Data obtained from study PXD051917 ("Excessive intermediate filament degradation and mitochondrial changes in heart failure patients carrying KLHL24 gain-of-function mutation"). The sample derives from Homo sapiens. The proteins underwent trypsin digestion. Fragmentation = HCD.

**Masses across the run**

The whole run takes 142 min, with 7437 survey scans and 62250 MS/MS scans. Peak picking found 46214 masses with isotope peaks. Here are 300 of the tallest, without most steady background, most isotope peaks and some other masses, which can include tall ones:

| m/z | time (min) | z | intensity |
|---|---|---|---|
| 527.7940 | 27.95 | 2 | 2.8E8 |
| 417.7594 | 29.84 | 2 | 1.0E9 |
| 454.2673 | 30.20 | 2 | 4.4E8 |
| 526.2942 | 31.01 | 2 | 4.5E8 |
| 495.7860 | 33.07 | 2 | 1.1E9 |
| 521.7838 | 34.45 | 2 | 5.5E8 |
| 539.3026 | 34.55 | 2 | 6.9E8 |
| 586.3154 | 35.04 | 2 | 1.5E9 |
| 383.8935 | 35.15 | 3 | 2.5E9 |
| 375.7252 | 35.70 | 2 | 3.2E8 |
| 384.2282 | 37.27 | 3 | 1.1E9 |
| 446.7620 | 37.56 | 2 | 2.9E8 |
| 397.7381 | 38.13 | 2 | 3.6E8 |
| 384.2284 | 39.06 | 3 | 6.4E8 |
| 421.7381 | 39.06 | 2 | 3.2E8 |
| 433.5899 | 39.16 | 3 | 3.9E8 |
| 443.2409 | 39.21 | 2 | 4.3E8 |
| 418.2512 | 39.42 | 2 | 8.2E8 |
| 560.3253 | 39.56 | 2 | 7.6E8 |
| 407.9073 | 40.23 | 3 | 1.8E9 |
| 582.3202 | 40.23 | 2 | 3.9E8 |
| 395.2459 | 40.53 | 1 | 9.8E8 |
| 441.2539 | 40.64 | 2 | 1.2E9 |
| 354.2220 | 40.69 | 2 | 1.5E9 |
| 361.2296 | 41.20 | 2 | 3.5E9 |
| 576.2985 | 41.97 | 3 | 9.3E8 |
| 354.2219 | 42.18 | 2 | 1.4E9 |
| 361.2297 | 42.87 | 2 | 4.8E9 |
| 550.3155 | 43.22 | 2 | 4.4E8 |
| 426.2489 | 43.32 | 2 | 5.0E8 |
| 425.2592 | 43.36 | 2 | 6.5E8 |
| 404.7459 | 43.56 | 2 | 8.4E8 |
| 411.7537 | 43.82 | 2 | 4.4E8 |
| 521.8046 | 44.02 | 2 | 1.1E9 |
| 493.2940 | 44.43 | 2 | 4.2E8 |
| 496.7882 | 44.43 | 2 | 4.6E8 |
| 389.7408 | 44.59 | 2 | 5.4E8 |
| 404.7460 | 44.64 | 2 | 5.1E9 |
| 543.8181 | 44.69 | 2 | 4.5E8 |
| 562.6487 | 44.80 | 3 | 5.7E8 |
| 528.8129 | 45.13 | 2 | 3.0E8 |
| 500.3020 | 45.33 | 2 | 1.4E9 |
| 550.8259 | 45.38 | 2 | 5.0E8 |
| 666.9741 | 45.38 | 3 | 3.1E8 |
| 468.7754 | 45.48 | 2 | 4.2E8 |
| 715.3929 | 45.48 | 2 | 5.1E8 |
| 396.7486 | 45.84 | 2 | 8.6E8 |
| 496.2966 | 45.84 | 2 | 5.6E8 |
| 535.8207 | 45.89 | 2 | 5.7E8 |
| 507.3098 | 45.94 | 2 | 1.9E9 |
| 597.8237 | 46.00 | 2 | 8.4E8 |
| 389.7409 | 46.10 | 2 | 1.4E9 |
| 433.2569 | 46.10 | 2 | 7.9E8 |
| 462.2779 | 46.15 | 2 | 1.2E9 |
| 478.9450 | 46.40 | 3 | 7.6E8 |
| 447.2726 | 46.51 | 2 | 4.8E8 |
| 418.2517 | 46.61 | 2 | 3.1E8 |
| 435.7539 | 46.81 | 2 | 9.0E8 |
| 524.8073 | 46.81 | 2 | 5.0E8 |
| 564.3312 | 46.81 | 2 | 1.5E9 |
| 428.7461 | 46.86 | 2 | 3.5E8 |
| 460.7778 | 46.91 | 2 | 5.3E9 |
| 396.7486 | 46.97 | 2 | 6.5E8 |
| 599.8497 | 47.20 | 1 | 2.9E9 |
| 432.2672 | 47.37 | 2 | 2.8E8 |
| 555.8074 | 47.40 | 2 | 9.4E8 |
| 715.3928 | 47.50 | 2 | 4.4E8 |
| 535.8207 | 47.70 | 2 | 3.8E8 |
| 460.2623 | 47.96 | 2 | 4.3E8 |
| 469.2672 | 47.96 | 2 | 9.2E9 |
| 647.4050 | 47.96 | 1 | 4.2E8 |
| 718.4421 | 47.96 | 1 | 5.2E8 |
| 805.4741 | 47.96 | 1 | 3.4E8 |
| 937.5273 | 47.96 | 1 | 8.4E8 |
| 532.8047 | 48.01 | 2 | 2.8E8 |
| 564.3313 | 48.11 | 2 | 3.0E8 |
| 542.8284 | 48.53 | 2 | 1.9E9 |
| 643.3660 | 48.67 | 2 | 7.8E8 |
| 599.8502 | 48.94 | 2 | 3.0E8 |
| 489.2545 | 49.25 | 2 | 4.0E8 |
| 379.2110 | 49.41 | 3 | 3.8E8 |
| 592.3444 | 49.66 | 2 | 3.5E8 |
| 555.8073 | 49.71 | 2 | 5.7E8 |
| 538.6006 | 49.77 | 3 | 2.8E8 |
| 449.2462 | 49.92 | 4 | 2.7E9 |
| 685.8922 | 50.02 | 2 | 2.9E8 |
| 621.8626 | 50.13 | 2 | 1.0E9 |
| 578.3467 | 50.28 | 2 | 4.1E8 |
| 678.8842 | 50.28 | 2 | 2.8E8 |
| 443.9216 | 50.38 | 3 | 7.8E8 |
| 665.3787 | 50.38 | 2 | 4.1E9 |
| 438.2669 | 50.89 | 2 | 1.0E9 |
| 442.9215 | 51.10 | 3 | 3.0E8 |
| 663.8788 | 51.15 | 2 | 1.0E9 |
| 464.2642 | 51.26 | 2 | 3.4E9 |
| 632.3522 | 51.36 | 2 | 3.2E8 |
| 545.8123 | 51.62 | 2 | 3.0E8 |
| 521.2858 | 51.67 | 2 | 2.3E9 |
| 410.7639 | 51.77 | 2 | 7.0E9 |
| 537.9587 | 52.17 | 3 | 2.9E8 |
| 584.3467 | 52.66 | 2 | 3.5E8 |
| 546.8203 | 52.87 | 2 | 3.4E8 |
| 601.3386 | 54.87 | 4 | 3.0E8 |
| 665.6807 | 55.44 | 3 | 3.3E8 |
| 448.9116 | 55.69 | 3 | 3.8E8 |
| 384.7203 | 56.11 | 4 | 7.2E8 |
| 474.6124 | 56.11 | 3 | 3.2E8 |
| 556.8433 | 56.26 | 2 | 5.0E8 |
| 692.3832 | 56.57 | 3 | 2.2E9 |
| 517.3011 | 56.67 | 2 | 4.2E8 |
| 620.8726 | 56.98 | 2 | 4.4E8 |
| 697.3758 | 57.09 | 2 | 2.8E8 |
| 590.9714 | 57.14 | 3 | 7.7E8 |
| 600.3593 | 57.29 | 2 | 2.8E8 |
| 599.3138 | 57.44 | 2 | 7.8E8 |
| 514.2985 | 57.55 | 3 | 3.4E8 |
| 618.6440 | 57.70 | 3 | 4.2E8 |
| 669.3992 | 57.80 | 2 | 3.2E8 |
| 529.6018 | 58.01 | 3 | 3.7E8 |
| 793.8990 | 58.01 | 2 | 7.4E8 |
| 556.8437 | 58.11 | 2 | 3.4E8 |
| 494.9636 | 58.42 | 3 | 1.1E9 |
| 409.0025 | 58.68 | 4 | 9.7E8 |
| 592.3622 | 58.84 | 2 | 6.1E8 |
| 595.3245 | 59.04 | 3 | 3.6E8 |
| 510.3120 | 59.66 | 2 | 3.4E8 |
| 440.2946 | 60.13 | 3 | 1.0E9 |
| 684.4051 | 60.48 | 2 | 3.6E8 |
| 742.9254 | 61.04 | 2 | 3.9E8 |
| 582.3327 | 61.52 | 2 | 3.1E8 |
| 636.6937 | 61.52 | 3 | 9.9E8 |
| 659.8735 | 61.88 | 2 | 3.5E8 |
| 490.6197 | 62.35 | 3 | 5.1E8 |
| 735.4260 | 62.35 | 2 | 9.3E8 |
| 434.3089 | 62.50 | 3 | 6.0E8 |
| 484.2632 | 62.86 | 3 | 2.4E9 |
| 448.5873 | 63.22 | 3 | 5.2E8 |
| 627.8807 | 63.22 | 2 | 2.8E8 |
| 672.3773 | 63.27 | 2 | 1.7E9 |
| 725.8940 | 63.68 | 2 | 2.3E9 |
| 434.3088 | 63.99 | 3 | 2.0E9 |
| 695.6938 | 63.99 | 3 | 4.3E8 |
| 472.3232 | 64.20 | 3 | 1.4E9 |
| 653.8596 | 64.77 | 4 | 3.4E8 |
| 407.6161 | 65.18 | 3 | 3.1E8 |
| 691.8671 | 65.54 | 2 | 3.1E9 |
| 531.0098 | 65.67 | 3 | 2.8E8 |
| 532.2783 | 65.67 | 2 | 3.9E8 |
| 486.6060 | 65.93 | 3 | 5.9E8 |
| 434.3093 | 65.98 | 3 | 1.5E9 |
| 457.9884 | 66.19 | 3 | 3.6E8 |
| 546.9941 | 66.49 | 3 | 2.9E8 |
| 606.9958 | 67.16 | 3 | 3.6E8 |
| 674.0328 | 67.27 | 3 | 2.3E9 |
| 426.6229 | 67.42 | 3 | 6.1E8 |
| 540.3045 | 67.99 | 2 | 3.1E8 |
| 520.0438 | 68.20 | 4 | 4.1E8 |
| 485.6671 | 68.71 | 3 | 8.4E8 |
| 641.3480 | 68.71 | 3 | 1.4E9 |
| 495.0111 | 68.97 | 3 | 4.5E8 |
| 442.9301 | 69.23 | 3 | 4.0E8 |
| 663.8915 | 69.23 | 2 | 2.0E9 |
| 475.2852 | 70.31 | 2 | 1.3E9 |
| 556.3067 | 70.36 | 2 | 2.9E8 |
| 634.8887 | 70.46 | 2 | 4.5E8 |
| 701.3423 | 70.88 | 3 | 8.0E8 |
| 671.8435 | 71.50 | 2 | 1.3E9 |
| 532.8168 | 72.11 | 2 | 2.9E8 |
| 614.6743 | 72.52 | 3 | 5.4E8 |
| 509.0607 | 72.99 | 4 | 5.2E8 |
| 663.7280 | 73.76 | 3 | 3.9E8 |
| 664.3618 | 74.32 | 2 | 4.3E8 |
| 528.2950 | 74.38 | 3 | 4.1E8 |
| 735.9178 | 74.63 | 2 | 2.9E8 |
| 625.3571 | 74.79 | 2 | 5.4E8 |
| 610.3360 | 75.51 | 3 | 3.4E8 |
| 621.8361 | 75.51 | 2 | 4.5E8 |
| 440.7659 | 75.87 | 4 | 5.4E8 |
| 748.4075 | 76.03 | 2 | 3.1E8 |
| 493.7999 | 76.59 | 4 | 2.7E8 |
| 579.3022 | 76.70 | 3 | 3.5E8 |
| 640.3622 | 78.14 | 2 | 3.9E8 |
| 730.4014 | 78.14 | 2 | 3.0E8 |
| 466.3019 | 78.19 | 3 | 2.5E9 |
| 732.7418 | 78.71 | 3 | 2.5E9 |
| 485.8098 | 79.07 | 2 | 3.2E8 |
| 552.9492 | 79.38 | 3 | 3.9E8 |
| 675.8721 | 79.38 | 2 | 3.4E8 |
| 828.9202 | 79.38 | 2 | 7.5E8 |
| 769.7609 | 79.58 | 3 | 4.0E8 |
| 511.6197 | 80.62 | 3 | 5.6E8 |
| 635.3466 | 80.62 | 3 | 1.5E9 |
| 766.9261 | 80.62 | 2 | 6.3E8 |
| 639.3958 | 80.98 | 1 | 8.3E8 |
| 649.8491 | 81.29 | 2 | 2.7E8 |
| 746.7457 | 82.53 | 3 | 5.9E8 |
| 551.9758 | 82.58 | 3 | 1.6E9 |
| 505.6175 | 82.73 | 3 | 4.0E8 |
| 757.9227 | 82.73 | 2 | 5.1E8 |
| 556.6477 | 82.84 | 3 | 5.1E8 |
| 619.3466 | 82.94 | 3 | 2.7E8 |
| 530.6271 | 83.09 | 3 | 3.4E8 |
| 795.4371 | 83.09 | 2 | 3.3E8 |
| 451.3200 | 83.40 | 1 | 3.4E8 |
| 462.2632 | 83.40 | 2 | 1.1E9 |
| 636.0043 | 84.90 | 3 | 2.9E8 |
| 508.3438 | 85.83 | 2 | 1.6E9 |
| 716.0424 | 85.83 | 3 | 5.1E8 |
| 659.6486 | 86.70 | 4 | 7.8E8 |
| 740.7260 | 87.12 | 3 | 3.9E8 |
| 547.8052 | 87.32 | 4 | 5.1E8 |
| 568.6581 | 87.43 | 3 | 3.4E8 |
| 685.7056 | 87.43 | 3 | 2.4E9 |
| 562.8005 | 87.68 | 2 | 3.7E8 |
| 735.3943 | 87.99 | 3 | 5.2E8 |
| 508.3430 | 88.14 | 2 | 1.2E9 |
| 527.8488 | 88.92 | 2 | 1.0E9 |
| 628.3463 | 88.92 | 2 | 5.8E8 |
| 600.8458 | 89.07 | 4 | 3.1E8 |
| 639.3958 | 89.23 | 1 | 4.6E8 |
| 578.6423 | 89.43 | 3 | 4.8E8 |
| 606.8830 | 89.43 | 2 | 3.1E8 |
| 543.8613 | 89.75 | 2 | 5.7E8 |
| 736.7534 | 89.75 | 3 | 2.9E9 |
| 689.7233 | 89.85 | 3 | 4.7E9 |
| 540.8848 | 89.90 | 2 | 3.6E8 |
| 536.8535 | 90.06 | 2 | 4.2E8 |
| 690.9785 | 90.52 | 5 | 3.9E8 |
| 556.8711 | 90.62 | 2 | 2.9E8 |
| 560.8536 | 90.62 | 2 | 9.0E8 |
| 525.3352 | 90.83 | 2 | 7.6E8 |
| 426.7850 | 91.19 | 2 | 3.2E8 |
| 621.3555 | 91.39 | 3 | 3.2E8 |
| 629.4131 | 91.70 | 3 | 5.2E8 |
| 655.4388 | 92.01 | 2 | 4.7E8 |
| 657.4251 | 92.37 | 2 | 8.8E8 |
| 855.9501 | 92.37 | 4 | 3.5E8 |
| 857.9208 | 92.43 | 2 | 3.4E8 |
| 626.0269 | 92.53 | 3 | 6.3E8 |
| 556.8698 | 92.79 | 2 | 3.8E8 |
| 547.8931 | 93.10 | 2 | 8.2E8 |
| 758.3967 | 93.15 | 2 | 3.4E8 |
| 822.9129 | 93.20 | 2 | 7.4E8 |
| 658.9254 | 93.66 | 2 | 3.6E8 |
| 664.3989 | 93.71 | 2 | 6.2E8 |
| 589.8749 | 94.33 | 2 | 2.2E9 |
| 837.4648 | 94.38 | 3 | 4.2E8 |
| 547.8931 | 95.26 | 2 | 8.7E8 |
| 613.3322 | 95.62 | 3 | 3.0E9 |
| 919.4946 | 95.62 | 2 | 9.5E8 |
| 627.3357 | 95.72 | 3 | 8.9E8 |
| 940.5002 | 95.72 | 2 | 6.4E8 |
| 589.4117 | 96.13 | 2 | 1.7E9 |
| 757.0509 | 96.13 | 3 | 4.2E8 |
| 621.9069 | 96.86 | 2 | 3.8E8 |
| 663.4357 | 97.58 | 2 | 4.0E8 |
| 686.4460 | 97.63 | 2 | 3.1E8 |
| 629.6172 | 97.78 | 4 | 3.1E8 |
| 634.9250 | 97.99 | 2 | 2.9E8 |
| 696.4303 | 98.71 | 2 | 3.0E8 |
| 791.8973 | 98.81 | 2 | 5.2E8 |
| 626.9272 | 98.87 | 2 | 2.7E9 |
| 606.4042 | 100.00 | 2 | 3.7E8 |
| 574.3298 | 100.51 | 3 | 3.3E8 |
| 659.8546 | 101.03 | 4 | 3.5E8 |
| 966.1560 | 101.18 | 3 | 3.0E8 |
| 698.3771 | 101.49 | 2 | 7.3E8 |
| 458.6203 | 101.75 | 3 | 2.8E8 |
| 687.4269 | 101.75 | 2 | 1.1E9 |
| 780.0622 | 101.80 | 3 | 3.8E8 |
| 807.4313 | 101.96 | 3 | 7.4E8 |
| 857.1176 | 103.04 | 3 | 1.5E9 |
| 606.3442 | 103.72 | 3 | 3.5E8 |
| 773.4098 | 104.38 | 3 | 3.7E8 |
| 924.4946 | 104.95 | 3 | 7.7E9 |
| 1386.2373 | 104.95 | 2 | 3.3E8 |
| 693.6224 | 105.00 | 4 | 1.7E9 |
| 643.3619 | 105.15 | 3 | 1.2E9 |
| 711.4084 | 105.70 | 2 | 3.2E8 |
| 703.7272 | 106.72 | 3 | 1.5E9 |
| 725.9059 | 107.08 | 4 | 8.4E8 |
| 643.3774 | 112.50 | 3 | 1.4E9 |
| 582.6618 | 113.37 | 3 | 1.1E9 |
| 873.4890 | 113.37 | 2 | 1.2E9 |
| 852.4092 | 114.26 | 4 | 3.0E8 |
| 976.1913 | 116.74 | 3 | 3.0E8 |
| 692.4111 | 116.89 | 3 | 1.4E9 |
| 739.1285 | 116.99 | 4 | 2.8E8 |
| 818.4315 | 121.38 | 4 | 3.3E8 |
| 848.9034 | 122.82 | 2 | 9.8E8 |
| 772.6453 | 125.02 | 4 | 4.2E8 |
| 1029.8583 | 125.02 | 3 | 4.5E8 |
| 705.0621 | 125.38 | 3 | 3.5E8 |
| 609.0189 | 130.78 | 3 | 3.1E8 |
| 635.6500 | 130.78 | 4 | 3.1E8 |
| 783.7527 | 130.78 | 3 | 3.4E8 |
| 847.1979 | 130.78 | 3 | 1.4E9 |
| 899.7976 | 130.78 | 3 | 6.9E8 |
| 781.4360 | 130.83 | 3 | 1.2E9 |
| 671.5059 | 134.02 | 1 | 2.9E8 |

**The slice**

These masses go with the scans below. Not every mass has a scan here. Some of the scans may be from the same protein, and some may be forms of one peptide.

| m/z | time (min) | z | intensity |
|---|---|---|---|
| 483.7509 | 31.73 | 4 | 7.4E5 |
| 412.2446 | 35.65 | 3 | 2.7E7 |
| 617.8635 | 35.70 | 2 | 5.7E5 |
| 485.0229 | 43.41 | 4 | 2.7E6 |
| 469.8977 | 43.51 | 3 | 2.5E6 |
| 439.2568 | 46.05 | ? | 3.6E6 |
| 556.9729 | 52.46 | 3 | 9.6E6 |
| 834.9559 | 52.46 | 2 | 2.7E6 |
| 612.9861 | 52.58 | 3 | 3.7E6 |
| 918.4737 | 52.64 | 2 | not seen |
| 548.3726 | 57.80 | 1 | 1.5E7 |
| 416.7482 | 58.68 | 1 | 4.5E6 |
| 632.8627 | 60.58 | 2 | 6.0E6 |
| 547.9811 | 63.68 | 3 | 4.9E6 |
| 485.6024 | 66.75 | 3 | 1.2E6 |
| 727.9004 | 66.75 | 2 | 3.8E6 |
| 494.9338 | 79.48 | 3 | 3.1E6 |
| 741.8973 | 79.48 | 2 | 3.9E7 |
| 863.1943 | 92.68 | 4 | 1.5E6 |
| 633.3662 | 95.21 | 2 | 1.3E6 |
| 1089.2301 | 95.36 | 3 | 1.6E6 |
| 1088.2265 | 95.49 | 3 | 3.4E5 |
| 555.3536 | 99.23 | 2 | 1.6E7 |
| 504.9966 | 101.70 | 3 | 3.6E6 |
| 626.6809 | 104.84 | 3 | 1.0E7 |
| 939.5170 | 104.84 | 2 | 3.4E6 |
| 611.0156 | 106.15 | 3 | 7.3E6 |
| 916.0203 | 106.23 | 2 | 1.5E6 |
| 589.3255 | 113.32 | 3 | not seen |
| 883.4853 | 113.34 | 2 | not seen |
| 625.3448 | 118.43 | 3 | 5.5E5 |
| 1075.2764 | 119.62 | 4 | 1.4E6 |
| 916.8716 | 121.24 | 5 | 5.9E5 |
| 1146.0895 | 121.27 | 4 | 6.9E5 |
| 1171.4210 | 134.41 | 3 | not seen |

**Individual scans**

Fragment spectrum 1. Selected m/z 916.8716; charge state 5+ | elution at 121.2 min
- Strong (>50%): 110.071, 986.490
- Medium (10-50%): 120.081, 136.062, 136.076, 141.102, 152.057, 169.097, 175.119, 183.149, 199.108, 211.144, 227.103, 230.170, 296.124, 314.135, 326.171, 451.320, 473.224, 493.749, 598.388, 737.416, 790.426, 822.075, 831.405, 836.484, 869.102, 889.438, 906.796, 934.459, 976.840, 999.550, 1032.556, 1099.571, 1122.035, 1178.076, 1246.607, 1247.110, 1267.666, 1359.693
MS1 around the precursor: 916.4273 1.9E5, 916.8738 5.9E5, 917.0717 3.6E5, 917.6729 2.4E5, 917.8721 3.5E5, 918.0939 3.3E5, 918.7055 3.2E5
Annotation: 110.07 [imm H], 136.08 [imm Y], 141.10 [internal AP-CO], 169.10 [internal AP], 175.12 [y1], 183.15 [internal LP-CO], 199.11 [internal PT], 211.14 [internal LP], 227.10 [internal PE], 296.12 [internal PES-H2O], 314.14 [internal PES], 493.75 [y8²⁺], 831.41 [b19³⁺], 869.10 [b20³⁺], 889.44 [y7], 906.80 [b21³⁺], 934.46 [b13²⁺], 976.84 [b23³⁺], 986.49 [y8], 1099.57 [y9], 1178.08 [b18²⁺], 1246.61 [b19²⁺], 1247.11 [b19²⁺+i], 1267.67 [y11], 1359.69 [b21²⁺]
Best match: [TMTpro]-TSYAQLLEEC[Carbamidomethyl]PRDETSGLHLLPLPESAPALPTEEQVQR with an M+1 precursor
Confidence in the match: 0.90
Not ruled out: nothing close

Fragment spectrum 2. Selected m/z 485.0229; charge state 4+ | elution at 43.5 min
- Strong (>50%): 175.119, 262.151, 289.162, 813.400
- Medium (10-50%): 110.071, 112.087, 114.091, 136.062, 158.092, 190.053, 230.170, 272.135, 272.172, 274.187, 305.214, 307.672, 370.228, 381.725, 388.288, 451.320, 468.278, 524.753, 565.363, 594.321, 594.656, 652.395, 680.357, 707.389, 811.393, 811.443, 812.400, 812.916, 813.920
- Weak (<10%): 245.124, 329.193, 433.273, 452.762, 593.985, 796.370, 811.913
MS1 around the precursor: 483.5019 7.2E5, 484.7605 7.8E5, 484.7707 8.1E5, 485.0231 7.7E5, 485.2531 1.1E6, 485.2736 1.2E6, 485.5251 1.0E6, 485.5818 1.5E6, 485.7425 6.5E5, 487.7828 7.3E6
Annotation: 112.09 [imm R-NH3], 158.09 [y1-NH3], 175.12 [y1], 272.17 [y2], 305.21 [intact tag], 307.67 [y5²⁺], 329.19 [y3], 433.27 [b1]
Best match: [TMTpro]-QAEK[TMTpro]EEERGPR
Confidence in the match: 0.90
Not ruled out: nothing close

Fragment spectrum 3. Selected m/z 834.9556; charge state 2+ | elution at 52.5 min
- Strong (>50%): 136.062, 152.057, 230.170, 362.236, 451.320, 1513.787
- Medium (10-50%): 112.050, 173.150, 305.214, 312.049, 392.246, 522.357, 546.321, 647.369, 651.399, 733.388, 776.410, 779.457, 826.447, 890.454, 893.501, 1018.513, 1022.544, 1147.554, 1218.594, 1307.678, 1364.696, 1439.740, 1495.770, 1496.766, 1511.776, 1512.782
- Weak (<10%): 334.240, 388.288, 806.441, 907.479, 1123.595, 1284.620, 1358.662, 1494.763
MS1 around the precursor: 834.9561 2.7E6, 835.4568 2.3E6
Annotation: 305.21 [intact tag], 334.24 [a1], 362.24 [b1], 451.32 [y1], 522.36 [y2], 546.32 [b3], 647.37 [b4], 651.40 [y3], 776.41 [b5], 779.46 [y4], 826.45 [parent-NH3²⁺], 890.45 [b6], 893.50 [y5], 1018.51 [b7], 1022.54 [y6], 1123.60 [y7], 1147.55 [b8], 1218.59 [b9], 1307.68 [y9]
Best match: [TMTpro]-GPSTENQEAK[TMTpro]
Confidence in the match: 0.99
Not ruled out: nothing close

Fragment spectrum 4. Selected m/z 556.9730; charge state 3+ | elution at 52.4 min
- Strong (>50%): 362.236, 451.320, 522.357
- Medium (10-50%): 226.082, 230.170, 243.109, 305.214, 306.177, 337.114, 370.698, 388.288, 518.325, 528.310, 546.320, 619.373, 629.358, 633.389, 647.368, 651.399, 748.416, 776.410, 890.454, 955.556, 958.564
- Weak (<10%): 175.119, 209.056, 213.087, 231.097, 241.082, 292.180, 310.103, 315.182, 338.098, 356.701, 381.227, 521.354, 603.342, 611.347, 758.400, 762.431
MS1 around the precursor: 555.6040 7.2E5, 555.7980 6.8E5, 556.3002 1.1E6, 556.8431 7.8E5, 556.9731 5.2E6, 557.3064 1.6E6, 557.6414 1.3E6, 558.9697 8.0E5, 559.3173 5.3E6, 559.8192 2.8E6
Same neutral mass as scan 3, at another charge and at about the same time. The peaks in common include that scan's b1, b3, b4, b5, b6, y1, y2 and y3.
Annotation: 213.09 [internal TE-H2O], 231.10 [internal TE], 243.11 [internal NQ], 305.21 [intact tag], 362.24 [b1], 381.23 [y4-H2O²⁺], 451.32 [y1], 518.33 [a3], 522.36 [y2], 528.31 [b3-H2O], 546.32 [b3], 619.37 [a4], 629.36 [b4-H2O], 633.39 [y3-H2O], 647.37 [b4], 651.40 [y3], 748.42 [a5], 758.40 [b5-H2O], 762.43 [y4-NH3], 776.41 [b5], 890.45 [b6]
Best match: [TMTpro]-GPSTENQEAK[TMTpro]
Confidence in the match: 0.99
Not ruled out: nothing close

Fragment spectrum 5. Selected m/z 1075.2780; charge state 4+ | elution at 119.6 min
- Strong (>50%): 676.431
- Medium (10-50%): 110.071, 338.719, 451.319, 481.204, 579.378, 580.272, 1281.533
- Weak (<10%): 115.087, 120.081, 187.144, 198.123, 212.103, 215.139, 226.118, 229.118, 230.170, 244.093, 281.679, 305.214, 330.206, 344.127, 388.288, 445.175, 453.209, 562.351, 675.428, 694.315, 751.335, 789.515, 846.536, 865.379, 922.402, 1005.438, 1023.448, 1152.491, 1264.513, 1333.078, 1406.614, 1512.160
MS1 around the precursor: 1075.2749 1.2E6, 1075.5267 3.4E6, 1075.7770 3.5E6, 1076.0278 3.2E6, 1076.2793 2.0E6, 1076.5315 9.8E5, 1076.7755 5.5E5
Annotation: 110.07 [imm H], 120.08 [imm F], 187.14 [internal TL-CO], 198.12 [internal PQ-CO], 215.14 [internal TL], 226.12 [internal PQ], 229.12 [internal LD], 244.09 [internal EN], 281.68 [y2-NH3²⁺], 305.21 [intact tag], 330.21 [y3-NH3²⁺], 338.72 [y3²⁺], 344.13 [internal PMD], 445.18 [internal PMDT], 451.32 [y1], 453.21 [a4], 481.20 [b4], 562.35 [y2-NH3], 579.38 [y2], 580.27 [b5], 676.43 [y3], 694.32 [b6], 751.34 [b7], 789.52 [y4], 846.54 [y5], 865.38 [b8], 922.40 [b9], 1005.44 [b10-H2O], 1023.45 [b10], 1152.49 [b11], 1264.51 [b12-NH3], 1281.53 [b12], 1512.16 [b28-NH3²⁺]
Best match: [Acetyl]-ATEHVNGNGTEEPMDTTSAVIHSENFQTLLDAGLPQK[TMTpro]
Confidence in the match: 0.90
Not ruled out: nothing close

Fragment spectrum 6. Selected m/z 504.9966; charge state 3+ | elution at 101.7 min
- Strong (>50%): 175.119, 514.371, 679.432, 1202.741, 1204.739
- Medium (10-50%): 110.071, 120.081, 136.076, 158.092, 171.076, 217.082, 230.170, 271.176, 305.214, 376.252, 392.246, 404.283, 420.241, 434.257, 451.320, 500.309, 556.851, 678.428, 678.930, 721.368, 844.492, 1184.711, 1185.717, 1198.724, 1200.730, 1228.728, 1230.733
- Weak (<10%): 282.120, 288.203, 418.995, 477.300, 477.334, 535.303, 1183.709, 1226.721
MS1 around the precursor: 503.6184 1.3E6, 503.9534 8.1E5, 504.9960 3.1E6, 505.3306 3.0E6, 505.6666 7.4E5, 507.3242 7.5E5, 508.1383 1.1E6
Annotation: 120.08 [imm F], 158.09 [y1-NH3], 175.12 [y1], 271.18 [y2-NH3], 288.20 [y2], 305.21 [intact tag], 500.31 [b3²⁺], 514.37 [y4], 556.85 [b4²⁺]
Best match: [TMTpro]-FK[TMTpro]DLILR
Confidence in the match: 0.98
Not ruled out: nothing close

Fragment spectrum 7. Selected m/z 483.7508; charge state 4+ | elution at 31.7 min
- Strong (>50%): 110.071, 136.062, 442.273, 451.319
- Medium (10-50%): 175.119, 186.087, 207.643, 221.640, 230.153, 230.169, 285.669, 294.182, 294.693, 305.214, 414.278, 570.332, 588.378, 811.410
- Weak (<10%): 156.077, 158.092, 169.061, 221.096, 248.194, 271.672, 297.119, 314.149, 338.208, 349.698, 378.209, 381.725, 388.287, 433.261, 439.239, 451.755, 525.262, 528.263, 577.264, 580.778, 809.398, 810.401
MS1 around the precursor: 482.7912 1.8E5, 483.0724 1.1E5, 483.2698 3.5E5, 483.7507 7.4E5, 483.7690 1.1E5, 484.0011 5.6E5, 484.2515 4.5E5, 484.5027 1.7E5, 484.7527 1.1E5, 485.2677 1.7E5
Annotation: 110.07 [imm H], 158.09 [internal QG-CO], 186.09 [internal QG], 221.64 [b1²⁺], 285.67 [b2²⁺], 294.69 [y2²⁺], 305.21 [intact tag], 338.21 [y3²⁺], 349.70 [b3²⁺], 378.21 [b4²⁺], 381.73 [y4²⁺], 414.28 [a1], 439.24 [y5²⁺], 442.27 [b1], 451.32 [y1], 525.26 [y7²⁺], 528.26 [b7²⁺], 570.33 [b2], 577.26 [b8-NH3²⁺], 580.78 [y8-NH3²⁺], 588.38 [y2]
Best match: [TMTpro]-HQQGQGDDSSHK[TMTpro]
Confidence in the match: 0.99
Not ruled out: nothing close

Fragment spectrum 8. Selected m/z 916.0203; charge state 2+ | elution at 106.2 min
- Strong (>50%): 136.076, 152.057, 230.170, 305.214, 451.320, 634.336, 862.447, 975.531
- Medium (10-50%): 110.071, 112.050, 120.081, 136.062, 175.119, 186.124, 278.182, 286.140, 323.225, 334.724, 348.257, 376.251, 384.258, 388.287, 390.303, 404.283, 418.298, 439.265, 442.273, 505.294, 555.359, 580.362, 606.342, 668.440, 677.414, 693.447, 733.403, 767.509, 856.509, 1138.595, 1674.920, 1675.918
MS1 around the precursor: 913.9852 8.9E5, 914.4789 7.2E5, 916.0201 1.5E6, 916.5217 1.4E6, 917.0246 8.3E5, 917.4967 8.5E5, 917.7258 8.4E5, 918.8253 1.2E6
Annotation: 136.08 [imm Y], 305.21 [intact tag], 348.26 [a1], 376.25 [b1], 451.32 [y1], 505.29 [b2], 580.36 [y2], 606.34 [a3], 634.34 [b3], 693.45 [y3], 733.40 [b4], 856.51 [y4], 862.45 [b5], 975.53 [b6], 1138.60 [b7]
Best match: [TMTpro]-AEEVELYLEK[TMTpro]
Confidence in the match: 0.99
Not ruled out: nothing close

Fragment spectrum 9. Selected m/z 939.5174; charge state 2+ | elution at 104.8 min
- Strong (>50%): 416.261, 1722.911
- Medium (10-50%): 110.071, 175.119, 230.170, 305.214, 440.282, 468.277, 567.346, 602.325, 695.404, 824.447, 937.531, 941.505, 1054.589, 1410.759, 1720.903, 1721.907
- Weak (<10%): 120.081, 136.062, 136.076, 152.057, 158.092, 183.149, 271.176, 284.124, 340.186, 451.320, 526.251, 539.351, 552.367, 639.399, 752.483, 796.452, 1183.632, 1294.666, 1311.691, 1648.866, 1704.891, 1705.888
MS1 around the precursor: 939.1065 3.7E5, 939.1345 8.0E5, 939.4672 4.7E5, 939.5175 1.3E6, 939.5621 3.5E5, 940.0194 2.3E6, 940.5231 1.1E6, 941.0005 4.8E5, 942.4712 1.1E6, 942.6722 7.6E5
Annotation: 136.08 [imm Y], 158.09 [y1-NH3], 175.12 [y1], 271.18 [y2-NH3], 305.21 [intact tag], 340.19 [internal ELP], 416.26 [y4], 440.28 [a1], 468.28 [b1], 526.25 [internal PLEAD], 539.35 [a2], 567.35 [b2], 602.33 [y6], 695.40 [b3], 796.45 [a4], 824.45 [b4], 937.53 [b5], 941.51 [y9], 1054.59 [y10], 1183.63 [y11], 1294.67 [y12-NH3], 1311.69 [y12], 1410.76 [y13]
Best match: [TMTpro]-YVQELPLEADGALR
Confidence in the match: 0.99
Not ruled out: nothing close

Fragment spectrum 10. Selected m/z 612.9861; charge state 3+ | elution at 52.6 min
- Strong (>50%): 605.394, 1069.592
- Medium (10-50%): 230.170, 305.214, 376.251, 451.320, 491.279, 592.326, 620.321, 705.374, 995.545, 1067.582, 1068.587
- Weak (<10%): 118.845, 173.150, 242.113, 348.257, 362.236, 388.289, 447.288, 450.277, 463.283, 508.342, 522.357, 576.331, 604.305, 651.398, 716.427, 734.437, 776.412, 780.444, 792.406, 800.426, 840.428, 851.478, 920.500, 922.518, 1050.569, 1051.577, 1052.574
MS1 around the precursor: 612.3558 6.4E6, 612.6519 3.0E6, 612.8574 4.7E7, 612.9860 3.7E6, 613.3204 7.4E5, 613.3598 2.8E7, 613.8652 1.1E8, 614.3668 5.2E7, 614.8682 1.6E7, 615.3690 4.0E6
Annotation: 305.21 [intact tag], 348.26 [a1], 376.25 [b1], 447.29 [b2], 604.31 [y6], 800.43 [y8]
Best match: [TMTpro]-AASSSSPGSPVASSPSR with an M+1 precursor
Confidence in the match: 0.60
Not ruled out: nothing close

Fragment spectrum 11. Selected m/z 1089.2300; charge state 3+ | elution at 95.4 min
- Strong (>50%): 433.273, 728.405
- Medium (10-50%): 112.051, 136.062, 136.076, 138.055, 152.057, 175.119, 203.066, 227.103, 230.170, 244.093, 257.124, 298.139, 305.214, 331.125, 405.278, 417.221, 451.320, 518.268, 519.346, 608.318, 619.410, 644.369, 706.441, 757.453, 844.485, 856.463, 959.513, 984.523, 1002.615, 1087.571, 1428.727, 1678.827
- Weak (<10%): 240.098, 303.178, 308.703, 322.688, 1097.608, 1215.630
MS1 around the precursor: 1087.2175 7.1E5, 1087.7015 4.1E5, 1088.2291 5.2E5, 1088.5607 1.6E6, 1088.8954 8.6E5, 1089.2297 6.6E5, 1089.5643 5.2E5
Annotation: 136.08 [imm Y], 175.12 [y1], 203.07 [internal SD], 244.09 [internal DQ], 257.12 [internal QQ], 303.18 [y2], 305.21 [intact tag], 331.13 [internal SDQ], 405.28 [a1], 417.22 [y3], 433.27 [b1], 518.27 [y4], 644.37 [b3], 728.41 [y6], 757.45 [b4], 844.49 [b5], 856.46 [y7], 959.51 [b6], 984.52 [y8], 1087.57 [b7], 1097.61 [y9], 1215.63 [b8]
Best match: [TMTpro]-QPNISDQQVSALSYSDQIQQPLTNQR with an M+3 precursor
Confidence in the match: 0.98
Not ruled out: nothing close

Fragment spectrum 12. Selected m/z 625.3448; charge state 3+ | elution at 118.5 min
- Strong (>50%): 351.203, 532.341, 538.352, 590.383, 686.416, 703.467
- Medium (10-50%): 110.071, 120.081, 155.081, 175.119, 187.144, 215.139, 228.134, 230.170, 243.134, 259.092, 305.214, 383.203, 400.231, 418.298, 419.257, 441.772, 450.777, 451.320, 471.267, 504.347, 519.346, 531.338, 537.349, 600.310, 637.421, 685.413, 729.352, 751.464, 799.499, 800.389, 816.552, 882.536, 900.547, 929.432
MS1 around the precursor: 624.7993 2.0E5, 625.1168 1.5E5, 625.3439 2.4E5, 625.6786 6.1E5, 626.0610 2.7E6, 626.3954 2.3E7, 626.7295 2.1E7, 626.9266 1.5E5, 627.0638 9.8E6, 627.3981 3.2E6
Annotation: 175.12 [y1], 305.21 [intact tag], 383.20 [y4-NH3], 400.23 [y4], 418.30 [b1], 471.27 [y5], 519.35 [b2], 590.38 [b3], 600.31 [y6], 703.47 [b4], 729.35 [y7], 800.39 [y8], 816.55 [b5], 929.43 [y9]
Best match: [TMTpro]-LTAIIEEAEEAPGAR
Confidence in the match: 0.99
Not ruled out: nothing close

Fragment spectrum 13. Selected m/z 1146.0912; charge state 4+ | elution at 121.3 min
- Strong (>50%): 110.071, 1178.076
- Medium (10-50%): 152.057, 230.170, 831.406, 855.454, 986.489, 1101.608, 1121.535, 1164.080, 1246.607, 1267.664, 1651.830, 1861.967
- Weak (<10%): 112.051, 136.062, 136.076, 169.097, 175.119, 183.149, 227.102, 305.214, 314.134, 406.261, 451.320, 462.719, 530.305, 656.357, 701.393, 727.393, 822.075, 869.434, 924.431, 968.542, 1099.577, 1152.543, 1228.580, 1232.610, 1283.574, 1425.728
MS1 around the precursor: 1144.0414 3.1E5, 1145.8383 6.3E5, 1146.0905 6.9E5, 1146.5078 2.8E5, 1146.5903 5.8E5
Annotation: 110.07 [imm H], 136.08 [imm Y], 169.10 [internal AP], 175.12 [y1], 227.10 [internal PE], 305.21 [intact tag], 314.13 [internal PES], 406.26 [b1], 530.31 [y4], 656.36 [b3], 727.39 [b4], 831.41 [b19³⁺], 855.45 [b5], 968.54 [b6], 986.49 [y8], 1099.58 [y9], 1121.54 [b17²⁺], 1178.08 [b18²⁺], 1246.61 [b19²⁺], 1267.66 [y11], 1425.73 [y13], 1651.83 [y15], 1861.97 [y17]
Best match: [TMTpro]-TSYAQLLEEC[Carbamidomethyl]PRDETSGLHLLPLPESAPALPTEEQVQR with an M+2 precursor
Confidence in the match: 0.90
Not ruled out: nothing close

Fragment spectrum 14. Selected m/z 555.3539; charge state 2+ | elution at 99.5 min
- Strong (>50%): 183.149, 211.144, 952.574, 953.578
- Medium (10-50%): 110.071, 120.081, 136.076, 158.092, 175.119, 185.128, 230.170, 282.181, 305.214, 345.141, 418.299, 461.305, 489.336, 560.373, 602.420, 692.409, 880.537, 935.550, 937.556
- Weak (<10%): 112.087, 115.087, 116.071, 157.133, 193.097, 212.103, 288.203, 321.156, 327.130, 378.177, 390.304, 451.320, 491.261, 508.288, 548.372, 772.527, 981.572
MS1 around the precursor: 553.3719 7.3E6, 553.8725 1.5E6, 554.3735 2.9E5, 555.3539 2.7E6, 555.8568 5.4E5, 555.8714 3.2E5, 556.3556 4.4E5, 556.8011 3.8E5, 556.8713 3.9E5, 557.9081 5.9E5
Annotation: 112.09 [imm R-NH3], 136.08 [imm Y], 158.09 [y1-NH3], 175.12 [y1], 305.21 [intact tag], 321.16 [y2-NH3], 378.18 [y3-NH3], 390.30 [a1], 418.30 [b1], 489.34 [b2], 491.26 [y4-NH3], 508.29 [y4], 602.42 [b3], 692.41 [y6], 772.53 [b5]
Best match: [TMTpro]-IAILGYR
Confidence in the match: 0.95
Not ruled out: nothing close

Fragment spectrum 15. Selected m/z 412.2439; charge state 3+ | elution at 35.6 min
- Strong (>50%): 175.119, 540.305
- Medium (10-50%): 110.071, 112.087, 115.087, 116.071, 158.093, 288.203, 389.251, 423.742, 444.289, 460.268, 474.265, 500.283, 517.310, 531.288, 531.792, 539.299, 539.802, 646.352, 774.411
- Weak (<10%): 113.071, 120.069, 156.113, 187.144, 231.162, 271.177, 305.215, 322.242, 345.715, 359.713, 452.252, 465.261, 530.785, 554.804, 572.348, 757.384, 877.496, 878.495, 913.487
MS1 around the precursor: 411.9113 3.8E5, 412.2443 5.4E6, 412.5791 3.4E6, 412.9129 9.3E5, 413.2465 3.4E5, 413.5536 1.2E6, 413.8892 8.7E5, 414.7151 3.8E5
Annotation: 112.09 [imm R-NH3], 158.09 [y1-NH3], 175.12 [y1], 231.16 [b1²⁺], 271.18 [y2-NH3], 288.20 [y2], 305.22 [intact tag], 359.71 [b3²⁺], 389.25 [y3], 423.74 [b4²⁺], 465.26 [b5-H2O²⁺], 474.27 [b5²⁺], 500.28 [y4-NH3], 517.31 [y4], 572.35 [b2-NH3], 646.35 [y5], 757.38 [y6-NH3], 774.41 [y6]
Best match: [TMTpro]-RQEQTLR
Confidence in the match: 0.99
Not ruled out: nothing close

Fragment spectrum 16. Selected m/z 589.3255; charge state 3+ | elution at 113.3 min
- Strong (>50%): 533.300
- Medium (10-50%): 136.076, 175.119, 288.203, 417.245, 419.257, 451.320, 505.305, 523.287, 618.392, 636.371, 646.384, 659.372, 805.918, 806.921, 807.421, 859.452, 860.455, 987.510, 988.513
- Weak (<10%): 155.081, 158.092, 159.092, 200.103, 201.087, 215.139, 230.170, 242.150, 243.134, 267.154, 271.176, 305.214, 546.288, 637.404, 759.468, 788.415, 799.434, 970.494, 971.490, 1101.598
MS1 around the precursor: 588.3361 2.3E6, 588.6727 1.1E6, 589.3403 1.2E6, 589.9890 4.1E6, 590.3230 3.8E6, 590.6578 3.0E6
Annotation: 136.08 [imm Y], 159.09 [imm W], 305.21 [intact tag], 451.32 [y1], 523.29 [b2], 636.37 [b3], 637.40 [y2], 799.43 [b4]
Best match: [TMTpro]-MSIYQAMWK[TMTpro]
Confidence in the match: 0.99
Not ruled out: nothing close

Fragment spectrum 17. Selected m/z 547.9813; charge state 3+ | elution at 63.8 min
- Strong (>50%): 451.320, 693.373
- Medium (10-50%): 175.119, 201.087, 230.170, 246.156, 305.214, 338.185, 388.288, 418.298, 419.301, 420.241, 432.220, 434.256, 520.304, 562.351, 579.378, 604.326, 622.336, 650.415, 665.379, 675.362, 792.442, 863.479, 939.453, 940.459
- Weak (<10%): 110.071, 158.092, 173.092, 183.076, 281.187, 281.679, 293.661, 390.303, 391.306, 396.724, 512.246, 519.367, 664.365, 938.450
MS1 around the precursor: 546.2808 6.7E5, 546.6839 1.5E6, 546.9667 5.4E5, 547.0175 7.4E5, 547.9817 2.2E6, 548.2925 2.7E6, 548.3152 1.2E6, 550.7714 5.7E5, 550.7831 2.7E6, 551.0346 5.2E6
Annotation: 173.09 [internal AE-CO], 183.08 [internal AE-H2O], 201.09 [internal AE], 281.68 [y2-NH3²⁺], 305.21 [intact tag], 434.26 [b1], 451.32 [y1], 562.35 [y2-NH3], 579.38 [y2], 604.33 [b3-H2O], 622.34 [b3], 650.42 [y3], 665.38 [a4], 675.36 [b4-H2O], 693.37 [b4], 792.44 [b5], 863.48 [b6]
Best match: [TMTpro]-ETSAVAEAQK[TMTpro]
Confidence in the match: 0.99
Not ruled out: nothing close

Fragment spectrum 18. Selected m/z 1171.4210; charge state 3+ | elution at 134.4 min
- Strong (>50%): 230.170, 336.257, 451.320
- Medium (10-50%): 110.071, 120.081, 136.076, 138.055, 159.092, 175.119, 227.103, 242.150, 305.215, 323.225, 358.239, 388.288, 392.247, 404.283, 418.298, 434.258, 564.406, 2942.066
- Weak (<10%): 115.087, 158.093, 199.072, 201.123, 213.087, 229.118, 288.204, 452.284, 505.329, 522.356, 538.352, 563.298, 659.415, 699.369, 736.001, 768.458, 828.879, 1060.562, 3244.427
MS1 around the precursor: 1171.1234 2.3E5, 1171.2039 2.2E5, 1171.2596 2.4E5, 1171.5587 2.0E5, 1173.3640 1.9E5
Annotation: none made
Best match: unassigned

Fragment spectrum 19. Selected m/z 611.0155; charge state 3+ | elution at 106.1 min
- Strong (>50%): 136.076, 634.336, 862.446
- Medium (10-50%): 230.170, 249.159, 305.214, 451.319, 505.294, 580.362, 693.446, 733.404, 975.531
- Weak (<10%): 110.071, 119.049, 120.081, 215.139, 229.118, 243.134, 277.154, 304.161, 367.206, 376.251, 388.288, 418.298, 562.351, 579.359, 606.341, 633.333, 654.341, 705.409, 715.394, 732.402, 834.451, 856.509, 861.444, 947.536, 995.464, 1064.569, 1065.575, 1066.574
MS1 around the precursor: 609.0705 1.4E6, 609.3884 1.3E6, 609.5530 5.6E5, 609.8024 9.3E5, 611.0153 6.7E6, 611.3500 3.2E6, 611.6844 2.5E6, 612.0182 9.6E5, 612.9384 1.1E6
Same neutral mass as scan 8, in a different charge state and at about the same time. Recurring here: scan 8's b3, b4, b5, b6, y1, y2, y3 and y4.
Annotation: 136.08 [imm Y], 215.14 [internal EL-CO], 229.12 [internal EV], 243.13 [internal EL], 249.16 [internal LY-CO], 277.15 [internal LY], 305.21 [intact tag], 376.25 [b1], 451.32 [y1], 505.29 [b2], 562.35 [y2-H2O], 580.36 [y2], 606.34 [a3], 634.34 [b3], 693.45 [y3], 705.41 [a4], 715.39 [b4-H2O], 733.40 [b4], 834.45 [a5], 856.51 [y4], 862.45 [b5], 947.54 [a6], 975.53 [b6]
Best match: [TMTpro]-AEEVELYLEK[TMTpro]
Confidence in the match: 0.99
Not ruled out: nothing close

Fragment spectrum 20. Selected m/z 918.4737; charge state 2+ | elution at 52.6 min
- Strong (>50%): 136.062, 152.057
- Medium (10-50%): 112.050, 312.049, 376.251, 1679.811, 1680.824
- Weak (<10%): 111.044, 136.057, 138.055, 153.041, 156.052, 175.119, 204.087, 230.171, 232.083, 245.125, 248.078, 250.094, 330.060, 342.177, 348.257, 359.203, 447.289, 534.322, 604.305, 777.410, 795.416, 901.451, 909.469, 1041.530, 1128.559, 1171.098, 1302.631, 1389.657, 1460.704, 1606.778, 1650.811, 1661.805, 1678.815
Annotation: 175.12 [y1], 245.13 [y2-NH3], 342.18 [y3-NH3], 348.26 [a1], 359.20 [y3], 376.25 [b1], 447.29 [b2], 534.32 [b3], 604.31 [y6], 777.41 [b6-H2O], 795.42 [b6], 909.47 [parent-H2O²⁺], 1041.53 [y11], 1128.56 [y12], 1302.63 [y14], 1389.66 [y15], 1460.70 [y16]
Best match: [TMTpro]-AASSSSPGSPVASSPSR
Confidence in the match: 0.99
Not ruled out: nothing close

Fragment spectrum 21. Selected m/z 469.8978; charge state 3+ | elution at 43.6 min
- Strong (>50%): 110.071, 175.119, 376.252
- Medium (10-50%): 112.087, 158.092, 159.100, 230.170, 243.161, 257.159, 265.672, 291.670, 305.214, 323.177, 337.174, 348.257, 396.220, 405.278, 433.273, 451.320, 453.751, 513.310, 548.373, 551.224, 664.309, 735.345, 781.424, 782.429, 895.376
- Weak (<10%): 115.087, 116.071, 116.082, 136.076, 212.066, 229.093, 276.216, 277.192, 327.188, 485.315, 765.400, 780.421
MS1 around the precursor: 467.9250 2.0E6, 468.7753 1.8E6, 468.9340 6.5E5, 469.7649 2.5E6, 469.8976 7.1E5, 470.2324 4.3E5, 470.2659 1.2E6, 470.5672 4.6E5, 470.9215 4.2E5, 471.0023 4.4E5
Annotation: 110.07 [imm H], 112.09 [imm R-NH3], 158.09 [y1-NH3], 175.12 [y1], 257.16 [b2²⁺], 305.21 [intact tag], 337.17 [b3²⁺], 348.26 [a1], 376.25 [b1], 485.32 [a2], 513.31 [b2], 551.22 [y4], 664.31 [y5], 735.35 [y6], 895.38 [y7]
Best match: [TMTpro]-AHC[Carbamidomethyl]AIC[Carbamidomethyl]TDR
Confidence in the match: 0.99
Not ruled out: nothing close

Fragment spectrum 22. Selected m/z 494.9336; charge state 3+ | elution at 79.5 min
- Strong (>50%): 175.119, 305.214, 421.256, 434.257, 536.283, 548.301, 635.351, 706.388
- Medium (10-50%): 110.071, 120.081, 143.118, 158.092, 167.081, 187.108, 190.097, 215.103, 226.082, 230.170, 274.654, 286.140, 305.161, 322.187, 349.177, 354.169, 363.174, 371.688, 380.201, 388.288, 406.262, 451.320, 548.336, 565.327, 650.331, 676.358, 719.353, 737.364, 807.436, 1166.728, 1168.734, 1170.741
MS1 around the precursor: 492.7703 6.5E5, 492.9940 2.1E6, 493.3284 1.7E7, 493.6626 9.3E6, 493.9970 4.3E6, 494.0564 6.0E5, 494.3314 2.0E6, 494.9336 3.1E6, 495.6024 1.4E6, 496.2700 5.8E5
Annotation: 120.08 [imm F], 158.09 [y1-NH3], 175.12 [y1], 187.11 [internal VD-CO], 215.10 [internal VD], 286.14 [internal AVD], 305.16 [y2-NH3], 305.21 [intact tag], 322.19 [y2], 406.26 [a1], 421.26 [y3], 434.26 [b1], 536.28 [y4], 548.30 [b2], 635.35 [y5], 676.36 [b3], 706.39 [y6], 807.44 [y7]
Best match: [TMTpro]-ENQTAVDVFR
Confidence in the match: 0.99
Not ruled out: nothing close

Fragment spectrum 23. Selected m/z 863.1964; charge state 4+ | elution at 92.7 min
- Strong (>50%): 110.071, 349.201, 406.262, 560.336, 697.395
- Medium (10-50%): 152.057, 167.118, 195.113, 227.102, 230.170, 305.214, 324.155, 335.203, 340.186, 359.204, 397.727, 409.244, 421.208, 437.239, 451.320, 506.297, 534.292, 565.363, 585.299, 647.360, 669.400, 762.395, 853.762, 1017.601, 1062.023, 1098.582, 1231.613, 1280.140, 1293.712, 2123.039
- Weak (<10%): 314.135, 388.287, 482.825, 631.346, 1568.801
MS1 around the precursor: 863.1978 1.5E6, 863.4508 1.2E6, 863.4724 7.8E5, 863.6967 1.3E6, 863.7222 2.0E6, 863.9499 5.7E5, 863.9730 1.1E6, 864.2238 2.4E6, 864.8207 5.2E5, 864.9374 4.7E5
Annotation: 110.07 [imm H], 167.12 [internal PP-CO], 195.11 [internal PP], 227.10 [internal PE], 305.21 [intact tag], 314.14 [internal PSE], 324.16 [internal PPE], 340.19 [internal PEI], 349.20 [b4²⁺], 359.20 [y3], 397.73 [b5²⁺], 406.26 [b1], 421.21 [internal PPPE], 437.24 [internal PPEI], 534.29 [internal PPPEI], 560.34 [b3], 585.30 [y5], 631.35 [internal PPPPEI], 647.36 [y8²⁺], 669.40 [a4], 697.40 [b4], 853.76 [y20³⁺], 1017.60 [y6], 1062.02 [y16²⁺], 1231.61 [y19²⁺], 1280.14 [y20²⁺], 1293.71 [y8], 2123.04 [y16]
Best match: [TMTpro]-TPGHPPPPEIPSELGAC[Carbamidomethyl]DFEK[TMTpro]PESPR
Confidence in the match: 0.90
Not ruled out: nothing close

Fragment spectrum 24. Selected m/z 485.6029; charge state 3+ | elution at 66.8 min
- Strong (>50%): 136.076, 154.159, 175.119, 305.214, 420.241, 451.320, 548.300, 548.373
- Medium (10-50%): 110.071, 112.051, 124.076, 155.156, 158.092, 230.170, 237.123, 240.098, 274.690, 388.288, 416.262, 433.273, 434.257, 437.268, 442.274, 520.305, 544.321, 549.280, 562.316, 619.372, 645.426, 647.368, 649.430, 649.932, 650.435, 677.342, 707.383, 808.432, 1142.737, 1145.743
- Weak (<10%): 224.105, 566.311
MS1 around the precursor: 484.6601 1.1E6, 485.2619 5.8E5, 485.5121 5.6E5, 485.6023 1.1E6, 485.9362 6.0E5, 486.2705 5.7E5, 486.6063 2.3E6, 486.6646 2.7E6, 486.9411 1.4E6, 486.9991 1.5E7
Annotation: 136.08 [imm Y], 158.09 [y1-NH3], 175.12 [y1], 305.21 [intact tag], 416.26 [y3], 420.24 [b1], 520.31 [a2], 544.32 [y4], 548.30 [b2], 619.37 [a3], 647.37 [b3], 707.38 [y5], 808.43 [y6]
Best match: [TMTpro]-DQVTYQQLR
Confidence in the match: 0.99
Not ruled out: nothing close

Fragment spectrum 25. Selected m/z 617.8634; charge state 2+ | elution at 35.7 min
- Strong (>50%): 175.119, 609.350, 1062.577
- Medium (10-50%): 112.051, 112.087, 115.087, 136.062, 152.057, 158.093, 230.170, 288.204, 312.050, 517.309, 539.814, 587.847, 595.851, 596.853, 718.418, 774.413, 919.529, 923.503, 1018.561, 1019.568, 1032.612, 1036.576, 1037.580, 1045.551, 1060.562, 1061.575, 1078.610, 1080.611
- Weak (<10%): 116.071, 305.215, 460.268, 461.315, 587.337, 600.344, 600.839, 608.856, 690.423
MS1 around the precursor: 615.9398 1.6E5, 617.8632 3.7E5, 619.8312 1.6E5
The same neutral mass as scan 15, in a different charge state and at about the same time. Recurring here: that scan's y1, y2, y4 and y6.
Annotation: 112.09 [imm R-NH3], 158.09 [y1-NH3], 175.12 [y1], 288.20 [y2], 305.22 [intact tag], 461.32 [b1], 517.31 [y4], 608.86 [parent-H2O²⁺], 609.35 [parent-NH3²⁺], 690.42 [a3], 718.42 [b3], 774.41 [y6]
Best match: [TMTpro]-RQEQTLR
Confidence in the match: 0.95
Not ruled out: nothing close

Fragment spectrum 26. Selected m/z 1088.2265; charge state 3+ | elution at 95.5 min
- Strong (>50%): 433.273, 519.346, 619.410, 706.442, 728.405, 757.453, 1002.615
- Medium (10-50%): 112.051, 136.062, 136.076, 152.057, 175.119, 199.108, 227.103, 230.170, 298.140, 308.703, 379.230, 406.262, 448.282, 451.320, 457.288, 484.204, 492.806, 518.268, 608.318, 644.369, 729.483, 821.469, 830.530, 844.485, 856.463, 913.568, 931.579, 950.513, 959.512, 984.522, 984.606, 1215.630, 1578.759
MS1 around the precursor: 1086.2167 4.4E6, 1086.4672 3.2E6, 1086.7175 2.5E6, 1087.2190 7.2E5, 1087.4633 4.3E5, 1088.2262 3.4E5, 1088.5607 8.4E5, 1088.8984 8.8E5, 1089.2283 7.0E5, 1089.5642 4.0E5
Annotation: 136.08 [imm Y], 175.12 [y1], 433.27 [b1], 518.27 [y4], 644.37 [b3], 728.41 [y6], 757.45 [b4], 844.49 [b5], 856.46 [y7], 959.51 [b6], 984.52 [y8], 1215.63 [b8]
Best match: [TMTpro]-QPNISDQQVSALSYSDQIQQPLTNQR
Confidence in the match: 0.90
Not ruled out: nothing close

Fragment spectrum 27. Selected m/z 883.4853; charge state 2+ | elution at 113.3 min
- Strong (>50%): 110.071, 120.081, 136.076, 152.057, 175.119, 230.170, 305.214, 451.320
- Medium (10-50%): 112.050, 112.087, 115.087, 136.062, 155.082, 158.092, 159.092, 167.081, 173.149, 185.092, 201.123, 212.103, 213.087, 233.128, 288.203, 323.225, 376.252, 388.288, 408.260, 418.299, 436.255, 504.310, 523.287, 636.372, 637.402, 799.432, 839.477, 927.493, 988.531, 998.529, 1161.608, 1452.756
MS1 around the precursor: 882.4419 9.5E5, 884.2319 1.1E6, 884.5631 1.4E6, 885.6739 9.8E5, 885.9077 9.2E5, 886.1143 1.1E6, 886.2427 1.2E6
Same neutral mass as scan 16, at another charge and at about the same time. Shared peaks include that scan's b2, b3, b4, y1 and y2.
Annotation: 136.08 [imm Y], 159.09 [imm W], 305.21 [intact tag], 408.26 [a1], 436.26 [b1], 451.32 [y1], 523.29 [b2], 636.37 [b3], 637.40 [y2], 799.43 [b4], 839.48 [y4], 927.49 [b5], 998.53 [b6]
Best match: [TMTpro]-MSIYQAMWK[TMTpro]
Confidence in the match: 0.99
Not ruled out: nothing close

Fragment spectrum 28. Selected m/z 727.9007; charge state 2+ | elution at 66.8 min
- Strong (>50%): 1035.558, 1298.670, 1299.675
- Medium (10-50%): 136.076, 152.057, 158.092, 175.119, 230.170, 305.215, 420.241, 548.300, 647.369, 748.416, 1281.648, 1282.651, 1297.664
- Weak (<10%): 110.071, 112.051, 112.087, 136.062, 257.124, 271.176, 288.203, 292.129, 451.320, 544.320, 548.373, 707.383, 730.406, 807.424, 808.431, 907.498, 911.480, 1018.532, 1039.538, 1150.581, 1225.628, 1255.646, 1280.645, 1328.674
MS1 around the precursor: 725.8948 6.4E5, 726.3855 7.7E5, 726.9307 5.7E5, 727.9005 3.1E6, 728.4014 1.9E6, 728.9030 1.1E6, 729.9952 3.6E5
The same neutral mass as scan 24, at another charge and at about the same time. Recurring here: scan 24's b1, b2, b3, y1, y4, y5 and y6.
Annotation: 112.09 [imm R-NH3], 136.08 [imm Y], 158.09 [y1-NH3], 175.12 [y1], 257.12 [internal QQ], 271.18 [y2-NH3], 288.20 [y2], 292.13 [internal YQ], 305.22 [intact tag], 420.24 [b1], 544.32 [y4], 548.30 [b2], 647.37 [b3], 707.38 [y5], 730.41 [b4-H2O], 748.42 [b4], 808.43 [y6], 907.50 [y7], 911.48 [b5], 1018.53 [y8-NH3], 1035.56 [y8], 1039.54 [b6]
Best match: [TMTpro]-DQVTYQQLR
Confidence in the match: 0.99
Not ruled out: nothing close

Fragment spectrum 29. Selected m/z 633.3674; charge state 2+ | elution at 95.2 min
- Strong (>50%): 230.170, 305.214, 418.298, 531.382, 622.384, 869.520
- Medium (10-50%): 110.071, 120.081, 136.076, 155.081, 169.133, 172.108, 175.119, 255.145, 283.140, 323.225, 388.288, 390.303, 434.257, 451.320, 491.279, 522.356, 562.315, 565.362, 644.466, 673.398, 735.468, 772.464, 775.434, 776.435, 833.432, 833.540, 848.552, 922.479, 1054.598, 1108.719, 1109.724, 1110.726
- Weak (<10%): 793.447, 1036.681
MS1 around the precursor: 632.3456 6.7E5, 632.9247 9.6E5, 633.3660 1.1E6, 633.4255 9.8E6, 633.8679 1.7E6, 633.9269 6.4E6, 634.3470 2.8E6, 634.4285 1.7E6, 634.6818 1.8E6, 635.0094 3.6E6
Annotation: none made
Best match: no confident match

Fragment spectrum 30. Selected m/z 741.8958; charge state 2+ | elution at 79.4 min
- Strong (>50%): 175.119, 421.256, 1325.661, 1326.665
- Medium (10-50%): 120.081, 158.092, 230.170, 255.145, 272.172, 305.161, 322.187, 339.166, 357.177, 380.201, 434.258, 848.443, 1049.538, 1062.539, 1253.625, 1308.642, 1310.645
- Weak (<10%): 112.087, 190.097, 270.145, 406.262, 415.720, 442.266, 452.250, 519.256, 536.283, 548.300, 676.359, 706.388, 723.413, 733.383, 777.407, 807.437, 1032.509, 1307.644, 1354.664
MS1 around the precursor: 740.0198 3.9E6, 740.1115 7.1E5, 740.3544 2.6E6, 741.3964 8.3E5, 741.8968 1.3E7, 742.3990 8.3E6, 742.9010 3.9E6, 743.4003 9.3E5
The same neutral mass as scan 22, in a different charge state and at about the same time. Recurring here: scan 22's b2, b3, y1, y2, y3, y4, y6 and y7.
Annotation: 112.09 [imm R-NH3], 120.08 [imm F], 158.09 [y1-NH3], 175.12 [y1], 305.16 [y2-NH3], 322.19 [y2], 406.26 [a1], 421.26 [y3], 434.26 [b1], 519.26 [y4-NH3], 536.28 [y4], 548.30 [b2], 676.36 [b3], 706.39 [y6], 733.38 [parent-NH3²⁺], 777.41 [b4], 807.44 [y7], 848.44 [b5], 1032.51 [y9-NH3], 1049.54 [y9], 1062.54 [b7]
Best match: [TMTpro]-ENQTAVDVFR
Confidence in the match: 0.99
Not ruled out: nothing close

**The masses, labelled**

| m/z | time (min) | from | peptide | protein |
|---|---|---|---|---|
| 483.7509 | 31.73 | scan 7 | [TMTpro]-HQQGQGDDSSHK[TMTpro] | DYRK1A (or a close relative) |
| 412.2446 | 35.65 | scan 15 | [TMTpro]-RQEQTLR | EPPK1 |
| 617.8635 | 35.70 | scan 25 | [TMTpro]-RQEQTLR | EPPK1 |
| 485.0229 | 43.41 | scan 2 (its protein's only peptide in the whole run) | [TMTpro]-QAEK[TMTpro]EEERGPR | CLP1 (rests on one peptide) |
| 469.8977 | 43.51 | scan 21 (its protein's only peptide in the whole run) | [TMTpro]-AHC[Carbamidomethyl]AIC[Carbamidomethyl]TDR | PRKCI (rests on one peptide) |
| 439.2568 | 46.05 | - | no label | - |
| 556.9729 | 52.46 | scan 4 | [TMTpro]-GPSTENQEAK[TMTpro] | GBF1 |
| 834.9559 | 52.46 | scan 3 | [TMTpro]-GPSTENQEAK[TMTpro] | GBF1 |
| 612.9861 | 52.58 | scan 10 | [TMTpro]-AASSSSPGSPVASSPSR with an M+1 precursor (uncertain) | GBF1, if the peptide is right |
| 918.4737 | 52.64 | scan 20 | [TMTpro]-AASSSSPGSPVASSPSR | GBF1 |
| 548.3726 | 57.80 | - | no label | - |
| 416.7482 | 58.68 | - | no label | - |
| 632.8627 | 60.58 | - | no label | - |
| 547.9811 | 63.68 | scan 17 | [TMTpro]-ETSAVAEAQK[TMTpro] | NAA35 |
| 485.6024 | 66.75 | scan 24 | [TMTpro]-DQVTYQQLR | EPPK1 |
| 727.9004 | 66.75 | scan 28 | [TMTpro]-DQVTYQQLR | EPPK1 |
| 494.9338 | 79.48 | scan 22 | [TMTpro]-ENQTAVDVFR | RHEB |
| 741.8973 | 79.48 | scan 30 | [TMTpro]-ENQTAVDVFR | RHEB |
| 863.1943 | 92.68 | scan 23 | [TMTpro]-TPGHPPPPEIPSELGAC[Carbamidomethyl]DFEK[TMTpro]PESPR | GBF1 |
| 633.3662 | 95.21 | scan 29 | no label | - |
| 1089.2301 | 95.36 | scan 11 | [TMTpro]-QPNISDQQVSALSYSDQIQQPLTNQR with an M+3 precursor | DYRK1A |
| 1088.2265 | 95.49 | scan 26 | [TMTpro]-QPNISDQQVSALSYSDQIQQPLTNQR | DYRK1A |
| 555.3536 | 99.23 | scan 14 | [TMTpro]-IAILGYR | RHEB |
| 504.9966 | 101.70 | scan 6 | [TMTpro]-FK[TMTpro]DLILR | DYRK1A (or a close relative) |
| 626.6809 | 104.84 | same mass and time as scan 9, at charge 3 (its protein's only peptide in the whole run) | [TMTpro]-YVQELPLEADGALR | VWA5A (rests on one peptide) |
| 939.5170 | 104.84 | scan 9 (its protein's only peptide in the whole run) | [TMTpro]-YVQELPLEADGALR | VWA5A (rests on one peptide) |
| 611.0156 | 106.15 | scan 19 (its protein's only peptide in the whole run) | [TMTpro]-AEEVELYLEK[TMTpro] | TMEM87A (rests on one peptide) |
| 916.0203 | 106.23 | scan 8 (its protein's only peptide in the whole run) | [TMTpro]-AEEVELYLEK[TMTpro] | TMEM87A (rests on one peptide) |
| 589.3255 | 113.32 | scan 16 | [TMTpro]-MSIYQAMWK[TMTpro] | EPPK1 |
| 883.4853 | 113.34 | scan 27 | [TMTpro]-MSIYQAMWK[TMTpro] | EPPK1 |
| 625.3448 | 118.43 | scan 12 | [TMTpro]-LTAIIEEAEEAPGAR | EPPK1 |
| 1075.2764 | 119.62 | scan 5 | [Acetyl]-ATEHVNGNGTEEPMDTTSAVIHSENFQTLLDAGLPQK[TMTpro] | SYNCRIP |
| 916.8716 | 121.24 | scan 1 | [TMTpro]-TSYAQLLEEC[Carbamidomethyl]PRDETSGLHLLPLPESAPALPTEEQVQR with an M+1 precursor | EPPK1 |
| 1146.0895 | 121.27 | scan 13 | [TMTpro]-TSYAQLLEEC[Carbamidomethyl]PRDETSGLHLLPLPESAPALPTEEQVQR with an M+2 precursor | EPPK1 |
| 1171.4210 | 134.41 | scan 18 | no label | - |

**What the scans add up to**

- Scans 1, 12, 13, 15, 16, 24, 25, 27 and 28: 5 peptides of Epiplakin (EPPK1, P58107). These scans cover residues 1093-1130, 1410-1418, 2243-2251, 2571-2585 and 2635-2641 of its 5088 residues.
- Scans 3, 4, 20 and 23: 3 peptides of Golgi-specific brefeldin A-resistance guanine nucleotide exchange factor 1 (GBF1, Q92538). These scans cover residues 1096-1105 and 1751-1793 of its 1860 residues. Scan 10 may belong here too.
- Scans 6, 7, 11 and 26: 3 peptides of Isoform 1 of Dual specificity tyrosine-phosphorylation-regulated kinase 1A (DYRK1A, Q13627-2). These scans cover residues 45-70, 110-121 and 443-449 of its 754 residues. 2 of the peptides could also come from a close relative.
- Scans 14, 22 and 30: 2 peptides of GTP-binding protein Rheb (RHEB, Q15382). These scans cover residues 9-15 and 152-161 of its 184 residues.